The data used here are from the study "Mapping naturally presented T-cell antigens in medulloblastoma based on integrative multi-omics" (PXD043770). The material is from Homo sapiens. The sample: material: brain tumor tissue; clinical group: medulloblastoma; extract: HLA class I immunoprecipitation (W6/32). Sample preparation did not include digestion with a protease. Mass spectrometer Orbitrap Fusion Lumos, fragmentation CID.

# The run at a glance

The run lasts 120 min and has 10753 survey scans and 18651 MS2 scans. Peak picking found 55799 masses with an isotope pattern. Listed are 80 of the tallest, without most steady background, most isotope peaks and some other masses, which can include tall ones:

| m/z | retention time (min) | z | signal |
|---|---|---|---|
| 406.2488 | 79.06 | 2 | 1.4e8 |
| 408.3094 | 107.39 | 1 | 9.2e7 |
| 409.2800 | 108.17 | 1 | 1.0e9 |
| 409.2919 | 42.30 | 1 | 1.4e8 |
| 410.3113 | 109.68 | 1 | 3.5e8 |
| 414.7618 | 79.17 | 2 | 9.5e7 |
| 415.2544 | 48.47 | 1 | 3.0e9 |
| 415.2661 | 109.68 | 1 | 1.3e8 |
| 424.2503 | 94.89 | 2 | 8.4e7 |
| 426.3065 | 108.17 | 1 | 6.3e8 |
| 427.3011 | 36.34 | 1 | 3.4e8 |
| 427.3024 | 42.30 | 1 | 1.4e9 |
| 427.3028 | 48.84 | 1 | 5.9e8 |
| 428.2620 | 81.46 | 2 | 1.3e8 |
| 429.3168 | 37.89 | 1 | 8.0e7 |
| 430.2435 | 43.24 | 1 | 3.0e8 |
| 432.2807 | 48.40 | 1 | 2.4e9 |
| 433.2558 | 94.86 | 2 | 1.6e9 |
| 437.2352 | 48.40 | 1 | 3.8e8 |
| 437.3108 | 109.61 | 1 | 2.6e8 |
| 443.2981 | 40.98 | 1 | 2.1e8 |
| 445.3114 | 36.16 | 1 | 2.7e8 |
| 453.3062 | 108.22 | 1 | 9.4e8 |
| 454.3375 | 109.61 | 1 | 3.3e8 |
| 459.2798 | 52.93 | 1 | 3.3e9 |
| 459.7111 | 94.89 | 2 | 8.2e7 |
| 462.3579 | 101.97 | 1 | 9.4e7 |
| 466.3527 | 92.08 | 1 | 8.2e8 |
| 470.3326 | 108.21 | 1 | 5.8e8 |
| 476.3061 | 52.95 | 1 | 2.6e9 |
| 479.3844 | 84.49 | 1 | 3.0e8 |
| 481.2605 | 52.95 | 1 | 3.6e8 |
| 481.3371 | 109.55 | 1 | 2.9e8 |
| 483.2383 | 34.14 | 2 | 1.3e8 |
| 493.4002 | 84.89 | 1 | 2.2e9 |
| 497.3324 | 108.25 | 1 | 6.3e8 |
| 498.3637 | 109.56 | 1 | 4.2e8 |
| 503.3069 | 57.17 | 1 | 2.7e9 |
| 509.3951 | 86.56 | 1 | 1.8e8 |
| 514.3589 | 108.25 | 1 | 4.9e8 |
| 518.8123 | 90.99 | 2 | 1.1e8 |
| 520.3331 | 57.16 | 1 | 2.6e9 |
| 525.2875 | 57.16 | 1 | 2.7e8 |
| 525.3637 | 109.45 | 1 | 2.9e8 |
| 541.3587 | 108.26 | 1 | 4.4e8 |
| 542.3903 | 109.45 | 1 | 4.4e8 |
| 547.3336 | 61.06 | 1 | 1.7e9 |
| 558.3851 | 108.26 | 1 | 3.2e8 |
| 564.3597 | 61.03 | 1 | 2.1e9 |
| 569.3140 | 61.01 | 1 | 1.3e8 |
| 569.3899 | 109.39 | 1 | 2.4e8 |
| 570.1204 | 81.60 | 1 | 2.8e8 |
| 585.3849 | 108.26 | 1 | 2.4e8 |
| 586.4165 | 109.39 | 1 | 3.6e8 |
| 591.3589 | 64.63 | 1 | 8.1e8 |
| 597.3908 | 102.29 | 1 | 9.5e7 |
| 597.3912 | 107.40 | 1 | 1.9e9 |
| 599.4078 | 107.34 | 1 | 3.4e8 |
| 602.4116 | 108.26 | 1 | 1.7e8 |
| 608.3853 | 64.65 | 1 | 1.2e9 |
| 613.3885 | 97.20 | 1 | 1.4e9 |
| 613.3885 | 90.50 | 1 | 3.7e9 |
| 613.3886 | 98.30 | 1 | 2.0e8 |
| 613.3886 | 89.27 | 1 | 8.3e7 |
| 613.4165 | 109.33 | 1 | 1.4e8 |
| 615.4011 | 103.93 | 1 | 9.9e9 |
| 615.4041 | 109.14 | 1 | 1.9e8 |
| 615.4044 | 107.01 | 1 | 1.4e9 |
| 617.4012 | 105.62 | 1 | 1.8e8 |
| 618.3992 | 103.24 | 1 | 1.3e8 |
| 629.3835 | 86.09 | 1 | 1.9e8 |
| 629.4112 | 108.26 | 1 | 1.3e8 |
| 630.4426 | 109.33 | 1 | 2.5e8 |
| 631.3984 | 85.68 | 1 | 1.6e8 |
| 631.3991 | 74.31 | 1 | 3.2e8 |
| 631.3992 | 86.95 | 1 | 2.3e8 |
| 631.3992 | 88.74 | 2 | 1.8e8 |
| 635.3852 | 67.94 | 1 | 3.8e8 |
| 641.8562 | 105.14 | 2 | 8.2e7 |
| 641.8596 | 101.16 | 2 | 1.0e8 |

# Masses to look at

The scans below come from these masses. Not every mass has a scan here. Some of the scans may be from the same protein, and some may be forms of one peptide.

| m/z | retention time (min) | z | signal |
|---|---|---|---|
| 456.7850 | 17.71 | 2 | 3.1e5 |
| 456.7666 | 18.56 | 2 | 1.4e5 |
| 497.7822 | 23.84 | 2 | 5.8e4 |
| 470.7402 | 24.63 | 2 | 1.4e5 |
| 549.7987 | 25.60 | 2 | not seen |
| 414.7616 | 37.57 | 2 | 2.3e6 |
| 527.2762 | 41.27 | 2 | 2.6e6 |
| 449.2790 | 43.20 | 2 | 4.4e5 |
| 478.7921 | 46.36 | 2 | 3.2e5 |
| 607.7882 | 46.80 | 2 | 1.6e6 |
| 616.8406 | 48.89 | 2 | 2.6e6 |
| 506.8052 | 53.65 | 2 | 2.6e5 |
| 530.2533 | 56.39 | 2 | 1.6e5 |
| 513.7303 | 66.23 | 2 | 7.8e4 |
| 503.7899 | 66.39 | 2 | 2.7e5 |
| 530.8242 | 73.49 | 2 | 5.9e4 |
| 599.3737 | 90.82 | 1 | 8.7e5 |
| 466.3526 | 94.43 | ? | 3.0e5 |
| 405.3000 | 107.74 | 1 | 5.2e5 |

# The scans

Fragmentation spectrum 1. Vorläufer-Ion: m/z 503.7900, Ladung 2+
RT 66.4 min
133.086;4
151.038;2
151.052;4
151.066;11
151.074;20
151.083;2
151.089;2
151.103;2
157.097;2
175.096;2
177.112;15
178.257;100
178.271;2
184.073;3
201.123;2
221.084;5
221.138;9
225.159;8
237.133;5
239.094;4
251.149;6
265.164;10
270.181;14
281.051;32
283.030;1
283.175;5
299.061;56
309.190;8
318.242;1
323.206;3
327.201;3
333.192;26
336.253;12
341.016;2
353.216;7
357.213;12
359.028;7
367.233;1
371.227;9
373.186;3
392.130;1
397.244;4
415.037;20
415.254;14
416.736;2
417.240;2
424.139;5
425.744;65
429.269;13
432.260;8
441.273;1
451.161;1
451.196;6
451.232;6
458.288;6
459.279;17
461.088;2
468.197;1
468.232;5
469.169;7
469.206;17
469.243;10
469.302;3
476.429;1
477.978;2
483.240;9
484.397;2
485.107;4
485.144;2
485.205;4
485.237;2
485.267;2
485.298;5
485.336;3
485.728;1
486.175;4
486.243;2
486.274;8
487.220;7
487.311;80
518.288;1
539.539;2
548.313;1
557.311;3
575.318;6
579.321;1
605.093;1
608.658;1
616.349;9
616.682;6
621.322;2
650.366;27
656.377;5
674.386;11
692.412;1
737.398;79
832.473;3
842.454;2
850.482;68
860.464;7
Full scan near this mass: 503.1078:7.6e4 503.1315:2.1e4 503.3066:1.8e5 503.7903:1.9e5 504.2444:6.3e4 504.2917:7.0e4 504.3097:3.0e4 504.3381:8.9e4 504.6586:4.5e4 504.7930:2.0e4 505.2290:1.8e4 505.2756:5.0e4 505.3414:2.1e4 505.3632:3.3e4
Call: GVISFAVWK
Certainty: confident, 99%
From: Transmembrane protein 242 (TMEM242, Q9NWH2)
Explained peaks: 737.398 y6, 850.482 y7, 425.744 y7++, 650.366 y5, 333.192 y2, 270.181 b3, 357.213 b4, 674.386 b7, 432.260 y3, 486.274 b5-H2O, 860.464 b8, 575.318 b6, 656.377 b7-H2O, 832.473 y7-H2O, 557.311 b6-H2O, 842.454 b8-H2O, 157.097 b2, 416.736 y7-H2O++

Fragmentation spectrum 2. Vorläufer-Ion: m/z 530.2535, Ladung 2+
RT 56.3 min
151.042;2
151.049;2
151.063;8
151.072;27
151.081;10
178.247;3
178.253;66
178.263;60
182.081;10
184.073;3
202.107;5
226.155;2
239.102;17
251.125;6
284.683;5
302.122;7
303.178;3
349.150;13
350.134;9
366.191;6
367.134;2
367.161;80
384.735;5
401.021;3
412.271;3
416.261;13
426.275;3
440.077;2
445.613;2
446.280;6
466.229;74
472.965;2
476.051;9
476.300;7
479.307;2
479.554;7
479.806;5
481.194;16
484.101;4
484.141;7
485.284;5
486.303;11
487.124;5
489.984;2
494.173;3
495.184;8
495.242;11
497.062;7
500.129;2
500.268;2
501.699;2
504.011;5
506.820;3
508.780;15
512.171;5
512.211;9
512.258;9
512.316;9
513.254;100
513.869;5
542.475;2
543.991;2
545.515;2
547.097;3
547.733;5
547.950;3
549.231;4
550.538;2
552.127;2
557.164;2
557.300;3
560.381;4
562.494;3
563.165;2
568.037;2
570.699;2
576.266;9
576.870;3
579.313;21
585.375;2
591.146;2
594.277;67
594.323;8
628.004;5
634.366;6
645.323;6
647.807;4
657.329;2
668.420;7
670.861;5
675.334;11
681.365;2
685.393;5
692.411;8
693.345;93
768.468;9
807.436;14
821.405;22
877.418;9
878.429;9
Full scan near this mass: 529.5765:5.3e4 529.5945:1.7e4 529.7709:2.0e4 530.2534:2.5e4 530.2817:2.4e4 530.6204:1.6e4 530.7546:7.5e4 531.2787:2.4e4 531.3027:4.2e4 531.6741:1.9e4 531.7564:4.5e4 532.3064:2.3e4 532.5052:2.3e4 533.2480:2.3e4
Call: TTDYLVQGY
Certainty: confident, 99%
From: C3 and PZP-like alpha-2-macroglobulin domain-containing protein 8 (CPAMD8, Q8IZJ3)
Explained peaks: 693.345 b6, 367.161 y3, 466.229 y4, 594.277 b5, 821.405 b7, 579.313 y5, 239.102 y2, 481.194 b4, 349.150 y3-H2O, 675.334 b6-H2O, 182.081 y1, 576.266 b5-H2O, 878.429 b8, 350.134 y3-NH3

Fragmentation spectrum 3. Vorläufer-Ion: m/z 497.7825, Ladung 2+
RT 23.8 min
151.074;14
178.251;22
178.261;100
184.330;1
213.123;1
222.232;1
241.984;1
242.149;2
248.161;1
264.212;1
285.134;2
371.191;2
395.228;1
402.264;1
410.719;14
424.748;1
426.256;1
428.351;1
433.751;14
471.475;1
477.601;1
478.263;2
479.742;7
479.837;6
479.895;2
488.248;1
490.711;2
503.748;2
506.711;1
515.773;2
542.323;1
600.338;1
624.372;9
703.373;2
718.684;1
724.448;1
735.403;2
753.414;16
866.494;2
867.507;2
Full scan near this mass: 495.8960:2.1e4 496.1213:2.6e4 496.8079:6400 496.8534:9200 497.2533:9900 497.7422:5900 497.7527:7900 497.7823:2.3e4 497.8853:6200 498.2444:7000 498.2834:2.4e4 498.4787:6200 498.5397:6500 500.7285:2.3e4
Call: GAIEKTFTK
Certainty: confident, 99%
From: WD repeat-containing protein 89 (WDR89, Q96FK6)
Explained peaks: 753.414 y6, 433.751 y7++, 624.372 y5, 478.263 y4-H2O, 242.149 b3, 371.191 b4, 735.403 y6-H2O, 866.494 y7, 600.338 b6, 248.161 y2, 424.748 y7-H2O++, 395.228 y3

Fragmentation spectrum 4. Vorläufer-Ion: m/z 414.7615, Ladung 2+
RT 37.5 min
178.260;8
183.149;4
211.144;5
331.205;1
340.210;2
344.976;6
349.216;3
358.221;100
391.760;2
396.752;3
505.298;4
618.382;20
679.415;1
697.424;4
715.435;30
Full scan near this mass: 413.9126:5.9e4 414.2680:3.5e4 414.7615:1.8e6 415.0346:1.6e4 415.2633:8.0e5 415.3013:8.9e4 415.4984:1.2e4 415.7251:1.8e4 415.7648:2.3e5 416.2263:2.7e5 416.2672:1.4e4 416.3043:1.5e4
Call: IPLKGSTL
Certainty: confident, 99%
From: Pleckstrin (PLEK, P08567)
Explained peaks: 358.221 y7++, 715.435 y7, 618.382 y6, 211.144 b2, 505.298 y5, 183.149 a2, 697.424 b7, 349.216 b7++, 340.210 b7-H2O++, 679.415 b7-H2O

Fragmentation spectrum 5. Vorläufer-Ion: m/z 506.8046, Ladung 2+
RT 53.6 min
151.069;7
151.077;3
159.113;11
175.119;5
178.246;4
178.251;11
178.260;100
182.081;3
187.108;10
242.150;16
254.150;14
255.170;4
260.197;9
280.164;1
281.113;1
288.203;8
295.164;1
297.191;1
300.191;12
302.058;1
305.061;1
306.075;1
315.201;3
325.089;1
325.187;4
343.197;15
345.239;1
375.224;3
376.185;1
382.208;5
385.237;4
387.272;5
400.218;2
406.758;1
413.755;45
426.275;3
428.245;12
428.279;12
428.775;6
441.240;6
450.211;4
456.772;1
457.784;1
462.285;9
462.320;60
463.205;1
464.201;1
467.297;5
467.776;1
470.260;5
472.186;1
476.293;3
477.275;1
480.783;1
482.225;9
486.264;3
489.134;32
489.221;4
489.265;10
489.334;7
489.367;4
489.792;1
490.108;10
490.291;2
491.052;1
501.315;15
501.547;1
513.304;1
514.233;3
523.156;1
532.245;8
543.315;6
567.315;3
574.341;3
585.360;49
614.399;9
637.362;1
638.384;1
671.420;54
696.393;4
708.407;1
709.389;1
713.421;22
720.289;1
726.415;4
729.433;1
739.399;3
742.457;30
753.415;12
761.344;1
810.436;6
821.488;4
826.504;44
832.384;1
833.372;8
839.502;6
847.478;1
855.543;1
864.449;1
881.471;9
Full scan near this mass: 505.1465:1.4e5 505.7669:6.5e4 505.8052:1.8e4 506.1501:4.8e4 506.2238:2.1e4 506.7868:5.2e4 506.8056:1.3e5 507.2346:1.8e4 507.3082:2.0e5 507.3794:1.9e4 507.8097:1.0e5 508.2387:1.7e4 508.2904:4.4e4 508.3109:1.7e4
Call: SVLQPLDIK
Certainty: confident, 99%
From: D-amino-acid oxidase (DAO, P14920)
Explained peaks: 585.360 y5, 413.755 y7++, 826.504 y7, 713.421 y6, 300.191 b3, 753.415 b7, 159.113 a2, 187.108 b2, 260.197 y2, 696.393 y6-NH3, 375.224 y3, 638.384 b6
Probably mixed in: IINEPTAAAI, charge 2, m/z 506.79; its peaks: 470.260 b4, 543.315 y6, 567.315 b5, 739.399 b7, 810.436 b8, 881.471 b9

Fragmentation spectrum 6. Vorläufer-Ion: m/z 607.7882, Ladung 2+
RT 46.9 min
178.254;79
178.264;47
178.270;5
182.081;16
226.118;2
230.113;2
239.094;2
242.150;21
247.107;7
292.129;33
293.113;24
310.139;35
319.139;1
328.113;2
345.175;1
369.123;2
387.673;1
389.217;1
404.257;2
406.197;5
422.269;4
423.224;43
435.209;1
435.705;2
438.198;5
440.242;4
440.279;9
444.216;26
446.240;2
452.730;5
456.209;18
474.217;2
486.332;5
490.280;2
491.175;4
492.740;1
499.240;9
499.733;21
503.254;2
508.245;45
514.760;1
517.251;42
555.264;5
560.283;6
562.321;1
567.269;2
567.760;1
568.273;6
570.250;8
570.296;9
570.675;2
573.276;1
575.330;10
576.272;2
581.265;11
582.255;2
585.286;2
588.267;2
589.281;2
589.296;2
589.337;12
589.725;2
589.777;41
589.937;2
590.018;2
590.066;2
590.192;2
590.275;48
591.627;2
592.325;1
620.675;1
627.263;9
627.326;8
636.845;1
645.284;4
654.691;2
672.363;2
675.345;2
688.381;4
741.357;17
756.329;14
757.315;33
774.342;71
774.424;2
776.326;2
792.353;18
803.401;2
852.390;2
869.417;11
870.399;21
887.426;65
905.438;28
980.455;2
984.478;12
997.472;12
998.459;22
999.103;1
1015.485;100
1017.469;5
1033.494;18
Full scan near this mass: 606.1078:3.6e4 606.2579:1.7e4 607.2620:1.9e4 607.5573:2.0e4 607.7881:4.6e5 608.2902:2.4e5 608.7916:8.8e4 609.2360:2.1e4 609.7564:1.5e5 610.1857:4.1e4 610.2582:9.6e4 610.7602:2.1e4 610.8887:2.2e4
Call: ETDKNGFLQY
Certainty: confident, 99%
From: Nicotinamide riboside kinase 1 (NMRK1, Q9NWW6)
Explained peaks: 1015.485 b9-H2O, 774.342 b7-H2O, 887.426 b8-H2O, 508.245 b9-H2O++, 423.224 y3, 517.251 b9++, 310.139 y2, 292.129 y2-H2O, 905.438 b8, 444.216 b8-H2O++, 293.113 y2-NH3, 242.150 internal LQ, 1033.494 b9, 456.209 b4-H2O, 792.353 b7, 741.357 y6, 182.081 y1, 984.478 y8, 570.296 y4, 570.250 b5-H2O, 406.197 y3-NH3, 645.284 b6, 446.240 internal GFLQ, 474.217 b4, 588.267 b5, 328.113 b3-H2O, 387.673 b7-H2O++, 492.740 y8++, 345.175 internal TDK, 389.217 internal FLQ, 319.139 internal NGF

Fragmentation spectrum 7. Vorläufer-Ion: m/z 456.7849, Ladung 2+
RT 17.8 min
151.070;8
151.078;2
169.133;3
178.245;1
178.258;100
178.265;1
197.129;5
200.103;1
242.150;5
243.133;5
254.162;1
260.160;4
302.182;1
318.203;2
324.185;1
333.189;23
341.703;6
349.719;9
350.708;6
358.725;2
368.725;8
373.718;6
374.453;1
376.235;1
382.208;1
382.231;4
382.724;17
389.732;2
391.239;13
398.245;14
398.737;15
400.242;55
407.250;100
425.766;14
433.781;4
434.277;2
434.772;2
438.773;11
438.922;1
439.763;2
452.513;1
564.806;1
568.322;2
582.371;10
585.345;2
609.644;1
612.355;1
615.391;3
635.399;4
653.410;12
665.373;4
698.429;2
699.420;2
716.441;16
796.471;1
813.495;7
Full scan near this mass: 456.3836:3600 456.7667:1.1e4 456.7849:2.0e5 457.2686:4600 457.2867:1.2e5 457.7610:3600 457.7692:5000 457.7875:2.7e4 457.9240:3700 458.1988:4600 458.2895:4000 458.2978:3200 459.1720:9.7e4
Call: VPTRKAQL
Certainty: confident, 99%
From: G1/S-specific cyclin-D3 (CCND3, P30281)
Explained peaks: 407.250 y7++, 382.724 b7-NH3++, 716.441 y6, 398.737 y7-NH3++, 398.245 y7-H2O++, 391.239 b7++, 653.410 b6, 582.371 b5, 349.719 y6-H2O++, 813.495 y7, 197.129 b2, 242.150 y2-H2O, 243.133 y2-NH3, 382.231 b7-H2O++, 260.160 y2, 635.399 b6-H2O, 169.133 a2, 615.391 y5, 699.420 y6-NH3, 318.203 b6-H2O++, 698.429 y6-H2O, 358.725 y6++, 796.471 y7-NH3, 200.103 internal AQ

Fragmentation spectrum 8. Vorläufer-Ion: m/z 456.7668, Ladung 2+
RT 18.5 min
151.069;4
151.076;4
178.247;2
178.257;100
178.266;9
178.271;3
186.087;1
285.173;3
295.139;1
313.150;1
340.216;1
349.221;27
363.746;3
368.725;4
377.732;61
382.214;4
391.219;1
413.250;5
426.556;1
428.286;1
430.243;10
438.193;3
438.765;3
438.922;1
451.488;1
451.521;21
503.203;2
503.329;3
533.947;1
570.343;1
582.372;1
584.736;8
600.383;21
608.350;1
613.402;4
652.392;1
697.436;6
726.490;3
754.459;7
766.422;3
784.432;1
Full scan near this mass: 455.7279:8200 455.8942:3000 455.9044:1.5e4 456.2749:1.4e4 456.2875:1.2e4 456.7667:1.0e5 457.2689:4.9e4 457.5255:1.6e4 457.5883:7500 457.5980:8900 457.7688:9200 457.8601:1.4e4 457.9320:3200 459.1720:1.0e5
Call: SAGPPSLRK
Certainty: confident, 99%
From: Zinc finger MYM-type protein 4 (ZMYM4, Q5VZL5)
Explained peaks: 377.732 y7++, 349.221 y6++, 600.383 y5, 754.459 y7, 697.436 y6, 413.250 y8++, 368.725 y7-H2O++, 503.329 y4, 766.422 b8, 582.372 y5-H2O, 313.150 b4, 340.216 y6-H2O++, 295.139 b4-H2O

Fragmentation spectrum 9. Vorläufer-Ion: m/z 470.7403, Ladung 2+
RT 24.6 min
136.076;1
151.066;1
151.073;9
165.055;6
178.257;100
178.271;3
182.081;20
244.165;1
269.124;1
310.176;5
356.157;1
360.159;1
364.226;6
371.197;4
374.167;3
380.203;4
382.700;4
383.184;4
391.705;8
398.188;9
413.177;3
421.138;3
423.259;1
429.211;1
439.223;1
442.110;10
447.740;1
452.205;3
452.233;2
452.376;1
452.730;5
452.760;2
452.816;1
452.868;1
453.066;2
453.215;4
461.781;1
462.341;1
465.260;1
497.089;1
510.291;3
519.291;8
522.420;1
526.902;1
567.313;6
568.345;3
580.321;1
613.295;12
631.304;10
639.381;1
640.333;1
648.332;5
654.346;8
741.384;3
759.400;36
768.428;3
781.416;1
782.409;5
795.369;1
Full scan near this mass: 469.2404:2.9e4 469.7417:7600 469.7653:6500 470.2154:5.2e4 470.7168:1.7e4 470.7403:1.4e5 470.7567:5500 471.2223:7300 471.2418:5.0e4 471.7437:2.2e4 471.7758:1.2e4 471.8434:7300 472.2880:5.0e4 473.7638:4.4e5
Call: GTQSGSLKY
Certainty: confident, 99%
From: Zinc finger protein 219 (ZNF219, Q9P2Y4)
Explained peaks: 759.400 b8, 182.081 y1, 613.295 b7-H2O, 631.304 b7, 654.346 y6, 391.705 y7++, 567.313 y5, 782.409 y7, 310.176 y2, 371.197 b8-H2O++, 382.700 y7-H2O++, 380.203 b8++, 510.291 y4, 374.167 b4, 741.384 b8-H2O, 413.177 b5-H2O, 356.157 b4-H2O, 423.259 y3, 136.076 imm(Y), 269.124 b3-H2O
Probably mixed in: GSM[+15.9949]EPGFAK, charge 2, m/z 470.22; its peaks: 421.138 b4, 519.291 y5, 648.332 y6, 795.369 y7

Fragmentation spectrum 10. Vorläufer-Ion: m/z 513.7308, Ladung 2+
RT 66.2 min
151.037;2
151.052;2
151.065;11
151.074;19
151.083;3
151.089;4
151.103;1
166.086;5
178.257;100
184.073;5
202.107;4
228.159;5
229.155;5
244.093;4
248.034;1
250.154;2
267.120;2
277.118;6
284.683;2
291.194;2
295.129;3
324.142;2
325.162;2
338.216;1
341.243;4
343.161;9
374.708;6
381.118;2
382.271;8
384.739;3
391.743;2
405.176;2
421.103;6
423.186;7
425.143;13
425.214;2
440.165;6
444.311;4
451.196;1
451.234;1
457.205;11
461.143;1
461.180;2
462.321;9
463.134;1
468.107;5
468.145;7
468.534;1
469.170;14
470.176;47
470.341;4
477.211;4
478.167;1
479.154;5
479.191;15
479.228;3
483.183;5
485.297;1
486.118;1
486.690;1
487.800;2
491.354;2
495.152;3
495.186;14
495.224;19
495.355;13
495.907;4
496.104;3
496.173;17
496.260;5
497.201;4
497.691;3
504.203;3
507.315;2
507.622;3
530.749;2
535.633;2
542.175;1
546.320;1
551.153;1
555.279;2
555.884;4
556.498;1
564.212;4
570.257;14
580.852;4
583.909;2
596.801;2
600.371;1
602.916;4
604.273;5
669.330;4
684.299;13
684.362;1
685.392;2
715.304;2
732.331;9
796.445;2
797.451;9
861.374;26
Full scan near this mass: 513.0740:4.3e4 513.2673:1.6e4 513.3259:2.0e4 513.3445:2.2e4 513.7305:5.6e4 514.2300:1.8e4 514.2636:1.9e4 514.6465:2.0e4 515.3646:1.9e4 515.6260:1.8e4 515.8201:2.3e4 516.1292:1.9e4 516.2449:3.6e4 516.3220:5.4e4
Call: DGAVNFQEF
Certainty: confident, 99%
From: Protein S100-A8 (S100A8, P05109)
Explained peaks: 861.374 b8, 570.257 y4, 684.299 y5, 457.205 b5, 732.331 b7, 343.161 b4, 423.186 y3, 277.118 y2-H2O, 166.086 y1, 604.273 b6, 244.093 b3, 295.129 y2, 405.176 y3-H2O, 715.304 b7-NH3

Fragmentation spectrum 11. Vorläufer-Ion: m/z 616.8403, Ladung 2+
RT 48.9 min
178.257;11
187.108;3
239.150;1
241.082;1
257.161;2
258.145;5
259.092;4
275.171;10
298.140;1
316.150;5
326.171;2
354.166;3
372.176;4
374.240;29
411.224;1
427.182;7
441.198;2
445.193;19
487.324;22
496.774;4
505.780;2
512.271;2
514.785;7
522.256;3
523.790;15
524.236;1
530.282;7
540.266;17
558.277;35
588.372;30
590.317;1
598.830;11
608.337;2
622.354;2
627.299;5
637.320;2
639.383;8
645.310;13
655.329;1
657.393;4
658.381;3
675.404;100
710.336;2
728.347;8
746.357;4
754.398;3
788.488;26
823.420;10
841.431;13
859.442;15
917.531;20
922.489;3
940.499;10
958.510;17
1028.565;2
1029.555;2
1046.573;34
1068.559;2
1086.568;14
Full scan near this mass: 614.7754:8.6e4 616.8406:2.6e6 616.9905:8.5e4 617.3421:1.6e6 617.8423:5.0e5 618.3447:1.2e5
Call: SVEEISTLVQK
Certainty: confident, 99%
From: Large ribosomal subunit protein mL43 (MRPL43, Q8N983)
Explained peaks: 675.404 y6, 558.277 b5, 1046.573 y9, 588.372 y5, 374.240 y3, 788.488 y7, 487.324 y4, 917.531 y8, 445.193 b4, 958.510 b9, 540.266 b5-H2O, 523.790 y9++, 859.442 b8, 1086.568 b10, 645.310 b6, 841.431 b8-H2O, 275.171 y2, 940.499 b9-H2O, 728.347 b7-H2O, 530.282 a5, 514.785 y9-H2O++, 427.182 b4-H2O, 627.299 b6-H2O, 258.145 y2-NH3, 316.150 b3, 657.393 y6-H2O, 372.176 internal EEI, 259.092 internal EE, 746.357 b7, 658.381 y6-NH3, 354.166 internal EEI-H2O, 187.108 b2, 257.161 y2-H2O, 1029.555 y9-NH3, 1068.559 b10-H2O, 1028.565 y9-H2O, 241.082 internal EE-H2O, 298.140 b3-H2O

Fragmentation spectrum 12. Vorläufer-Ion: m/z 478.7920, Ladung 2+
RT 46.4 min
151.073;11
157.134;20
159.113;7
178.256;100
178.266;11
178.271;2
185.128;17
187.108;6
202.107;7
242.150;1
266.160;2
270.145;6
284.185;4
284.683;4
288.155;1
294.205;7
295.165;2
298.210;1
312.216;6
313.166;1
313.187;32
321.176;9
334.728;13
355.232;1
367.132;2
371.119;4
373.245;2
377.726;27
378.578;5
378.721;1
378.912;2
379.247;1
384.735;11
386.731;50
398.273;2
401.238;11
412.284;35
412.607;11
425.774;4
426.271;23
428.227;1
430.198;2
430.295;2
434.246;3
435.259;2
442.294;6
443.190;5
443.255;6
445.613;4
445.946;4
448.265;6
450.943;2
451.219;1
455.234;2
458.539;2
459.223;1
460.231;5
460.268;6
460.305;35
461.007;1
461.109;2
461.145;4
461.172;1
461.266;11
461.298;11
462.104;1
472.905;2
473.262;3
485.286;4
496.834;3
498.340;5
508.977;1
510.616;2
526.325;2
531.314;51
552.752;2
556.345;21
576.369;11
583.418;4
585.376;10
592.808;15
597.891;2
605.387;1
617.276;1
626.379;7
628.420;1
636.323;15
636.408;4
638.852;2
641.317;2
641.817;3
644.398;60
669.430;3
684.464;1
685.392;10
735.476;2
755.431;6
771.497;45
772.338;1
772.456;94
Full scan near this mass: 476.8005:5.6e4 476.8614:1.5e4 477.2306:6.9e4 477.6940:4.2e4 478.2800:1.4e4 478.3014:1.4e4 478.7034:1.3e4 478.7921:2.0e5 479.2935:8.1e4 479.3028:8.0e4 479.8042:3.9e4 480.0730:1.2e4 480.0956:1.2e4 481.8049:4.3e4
Call: no peptide assigned

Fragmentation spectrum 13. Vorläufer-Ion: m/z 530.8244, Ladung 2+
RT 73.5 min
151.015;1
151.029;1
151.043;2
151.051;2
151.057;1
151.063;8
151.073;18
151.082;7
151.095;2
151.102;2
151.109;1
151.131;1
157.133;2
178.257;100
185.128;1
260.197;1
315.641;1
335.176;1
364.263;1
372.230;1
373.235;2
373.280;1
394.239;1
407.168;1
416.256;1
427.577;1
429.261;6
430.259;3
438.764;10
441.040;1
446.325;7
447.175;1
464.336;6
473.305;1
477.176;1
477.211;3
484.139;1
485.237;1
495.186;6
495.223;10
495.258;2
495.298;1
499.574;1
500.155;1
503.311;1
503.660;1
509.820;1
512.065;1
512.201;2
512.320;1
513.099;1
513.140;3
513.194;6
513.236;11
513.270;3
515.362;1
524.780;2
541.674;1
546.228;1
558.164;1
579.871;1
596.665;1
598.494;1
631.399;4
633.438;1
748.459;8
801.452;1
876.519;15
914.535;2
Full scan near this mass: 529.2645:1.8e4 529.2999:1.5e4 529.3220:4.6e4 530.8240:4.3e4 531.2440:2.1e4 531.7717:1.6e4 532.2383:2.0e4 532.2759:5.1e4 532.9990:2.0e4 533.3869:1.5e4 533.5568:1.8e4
Call: ALQDFLLLK
Certainty: fairly confident, 90%
From: Dehydrogenase/reductase SDR family member 9 (DHRS9, Q9BPW9)
Explained peaks: 876.519 y7, 438.764 y7++, 748.459 y6, 914.535 b8, 157.133 a2, 260.197 y2, 633.438 y5, 801.452 b7, 373.280 y3, 185.128 b2

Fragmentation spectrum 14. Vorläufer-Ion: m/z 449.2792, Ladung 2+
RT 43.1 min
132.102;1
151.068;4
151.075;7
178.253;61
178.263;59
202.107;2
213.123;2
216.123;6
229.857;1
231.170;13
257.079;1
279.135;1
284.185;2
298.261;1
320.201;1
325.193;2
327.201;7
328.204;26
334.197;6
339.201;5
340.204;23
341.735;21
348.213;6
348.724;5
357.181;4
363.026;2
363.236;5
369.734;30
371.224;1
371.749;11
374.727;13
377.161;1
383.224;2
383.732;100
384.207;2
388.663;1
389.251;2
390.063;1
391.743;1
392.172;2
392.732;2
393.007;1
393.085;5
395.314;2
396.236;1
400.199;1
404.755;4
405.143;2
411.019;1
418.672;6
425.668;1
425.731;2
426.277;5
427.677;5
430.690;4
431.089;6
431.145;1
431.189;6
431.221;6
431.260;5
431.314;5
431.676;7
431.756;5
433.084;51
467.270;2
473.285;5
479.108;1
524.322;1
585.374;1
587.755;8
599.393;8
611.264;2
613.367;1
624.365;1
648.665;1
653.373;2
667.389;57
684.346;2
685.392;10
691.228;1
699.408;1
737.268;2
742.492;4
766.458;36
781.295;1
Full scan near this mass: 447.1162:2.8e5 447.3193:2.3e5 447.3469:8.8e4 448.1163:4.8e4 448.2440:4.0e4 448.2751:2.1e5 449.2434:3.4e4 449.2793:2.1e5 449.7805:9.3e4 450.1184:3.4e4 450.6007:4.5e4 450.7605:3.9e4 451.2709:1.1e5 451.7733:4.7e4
Call: APRAASIVL
Certainty: confident, 99%
From: Rap guanine nucleotide exchange factor 4 (RAPGEF4, Q8WZA2)
Explained peaks: 383.732 b8++, 667.389 b7, 766.458 b8, 374.727 b8-H2O++, 231.170 y2, 334.197 b7++, 404.755 y8-H2O++, 467.270 b5, 396.236 b4, 132.102 y1

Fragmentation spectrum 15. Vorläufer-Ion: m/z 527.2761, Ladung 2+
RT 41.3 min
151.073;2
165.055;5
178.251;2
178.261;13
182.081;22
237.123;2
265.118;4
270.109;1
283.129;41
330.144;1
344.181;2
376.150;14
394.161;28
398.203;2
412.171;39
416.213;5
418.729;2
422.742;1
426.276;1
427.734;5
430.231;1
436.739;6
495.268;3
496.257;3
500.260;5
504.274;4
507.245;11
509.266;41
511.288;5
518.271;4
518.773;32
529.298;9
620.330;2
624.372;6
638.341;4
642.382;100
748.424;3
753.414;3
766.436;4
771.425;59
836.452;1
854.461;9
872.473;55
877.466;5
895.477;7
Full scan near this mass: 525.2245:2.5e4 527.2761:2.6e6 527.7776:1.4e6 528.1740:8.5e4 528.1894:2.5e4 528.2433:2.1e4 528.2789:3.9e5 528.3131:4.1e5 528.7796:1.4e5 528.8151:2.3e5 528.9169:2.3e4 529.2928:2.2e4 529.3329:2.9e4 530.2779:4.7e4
Call: GTEKLIETY
Certainty: confident, 99%
From: Myelin proteolipid protein (PLP1, P60201)
Explained peaks: 642.382 b6, 771.425 b7, 872.473 b8, 283.129 y2, 412.171 y3, 394.161 y3-H2O, 182.081 y1, 507.245 y4-H2O, 854.461 b8-H2O, 529.298 b5, 895.477 y7, 436.739 b8++, 624.372 b6-H2O, 877.466 y7-H2O, 416.213 b4, 427.734 b8-H2O++, 511.288 b5-H2O, 638.341 y5, 518.271 precursor-H2O++, 265.118 y2-H2O, 766.436 y6, 753.414 b7-H2O, 748.424 y6-H2O, 398.203 b4-H2O, 620.330 y5-H2O, 344.181 internal IET, 270.109 b3-H2O

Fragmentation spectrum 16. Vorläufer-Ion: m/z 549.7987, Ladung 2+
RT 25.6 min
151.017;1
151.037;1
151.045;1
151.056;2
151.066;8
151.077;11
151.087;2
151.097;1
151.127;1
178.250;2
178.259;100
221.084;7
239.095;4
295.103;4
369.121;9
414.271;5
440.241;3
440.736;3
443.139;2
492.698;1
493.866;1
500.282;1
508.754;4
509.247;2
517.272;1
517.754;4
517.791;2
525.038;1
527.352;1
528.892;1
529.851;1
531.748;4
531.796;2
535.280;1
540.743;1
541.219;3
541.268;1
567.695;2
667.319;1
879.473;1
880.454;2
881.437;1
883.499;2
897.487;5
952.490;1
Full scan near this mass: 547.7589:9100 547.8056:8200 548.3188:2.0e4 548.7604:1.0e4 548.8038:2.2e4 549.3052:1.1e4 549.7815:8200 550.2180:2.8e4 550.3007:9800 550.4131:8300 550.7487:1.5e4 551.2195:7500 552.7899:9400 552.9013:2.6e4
Call: SQNQNLPVAK
Certainty: leaning, 75%
From: Phosphatidylinositol-binding clathrin assembly protein (PICALM, Q13492), if the peptide is right
Explained peaks: 414.271 y4, 883.499 y8, 881.437 b8, 952.490 b9, 527.352 y5, 667.319 b6-H2O

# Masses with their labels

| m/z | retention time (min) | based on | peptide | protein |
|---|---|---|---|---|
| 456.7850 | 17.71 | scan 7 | VPTRKAQL | CCND3 |
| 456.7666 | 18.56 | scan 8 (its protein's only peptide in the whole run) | SAGPPSLRK | ZMYM4 (rests on one peptide) |
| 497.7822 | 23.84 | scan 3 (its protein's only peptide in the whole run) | GAIEKTFTK | WDR89 (rests on one peptide) |
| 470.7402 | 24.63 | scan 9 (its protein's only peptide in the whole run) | GTQSGSLKY | ZNF219 (rests on one peptide) |
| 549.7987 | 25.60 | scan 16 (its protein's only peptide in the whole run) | SQNQNLPVAK (uncertain) | PICALM, if the peptide is right (rests on one peptide) |
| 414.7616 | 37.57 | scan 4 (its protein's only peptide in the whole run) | IPLKGSTL | PLEK (rests on one peptide) |
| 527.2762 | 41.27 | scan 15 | GTEKLIETY | PLP1 |
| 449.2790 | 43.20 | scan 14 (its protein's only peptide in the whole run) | APRAASIVL | RAPGEF4 (rests on one peptide) |
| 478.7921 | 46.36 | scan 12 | unknown | - |
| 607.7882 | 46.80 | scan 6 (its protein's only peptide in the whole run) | ETDKNGFLQY | NMRK1 (rests on one peptide) |
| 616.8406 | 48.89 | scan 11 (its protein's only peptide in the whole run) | SVEEISTLVQK | MRPL43 (rests on one peptide) |
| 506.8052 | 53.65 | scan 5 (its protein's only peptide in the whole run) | SVLQPLDIK | DAO (rests on one peptide) |
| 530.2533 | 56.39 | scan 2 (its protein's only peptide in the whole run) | TTDYLVQGY | CPAMD8 (rests on one peptide) |
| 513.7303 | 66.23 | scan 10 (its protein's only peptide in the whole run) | DGAVNFQEF | S100A8 (rests on one peptide) |
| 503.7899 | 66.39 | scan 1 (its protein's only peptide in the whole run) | GVISFAVWK | TMEM242 (rests on one peptide) |
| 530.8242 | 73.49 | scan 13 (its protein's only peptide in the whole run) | ALQDFLLLK | DHRS9 (rests on one peptide) |
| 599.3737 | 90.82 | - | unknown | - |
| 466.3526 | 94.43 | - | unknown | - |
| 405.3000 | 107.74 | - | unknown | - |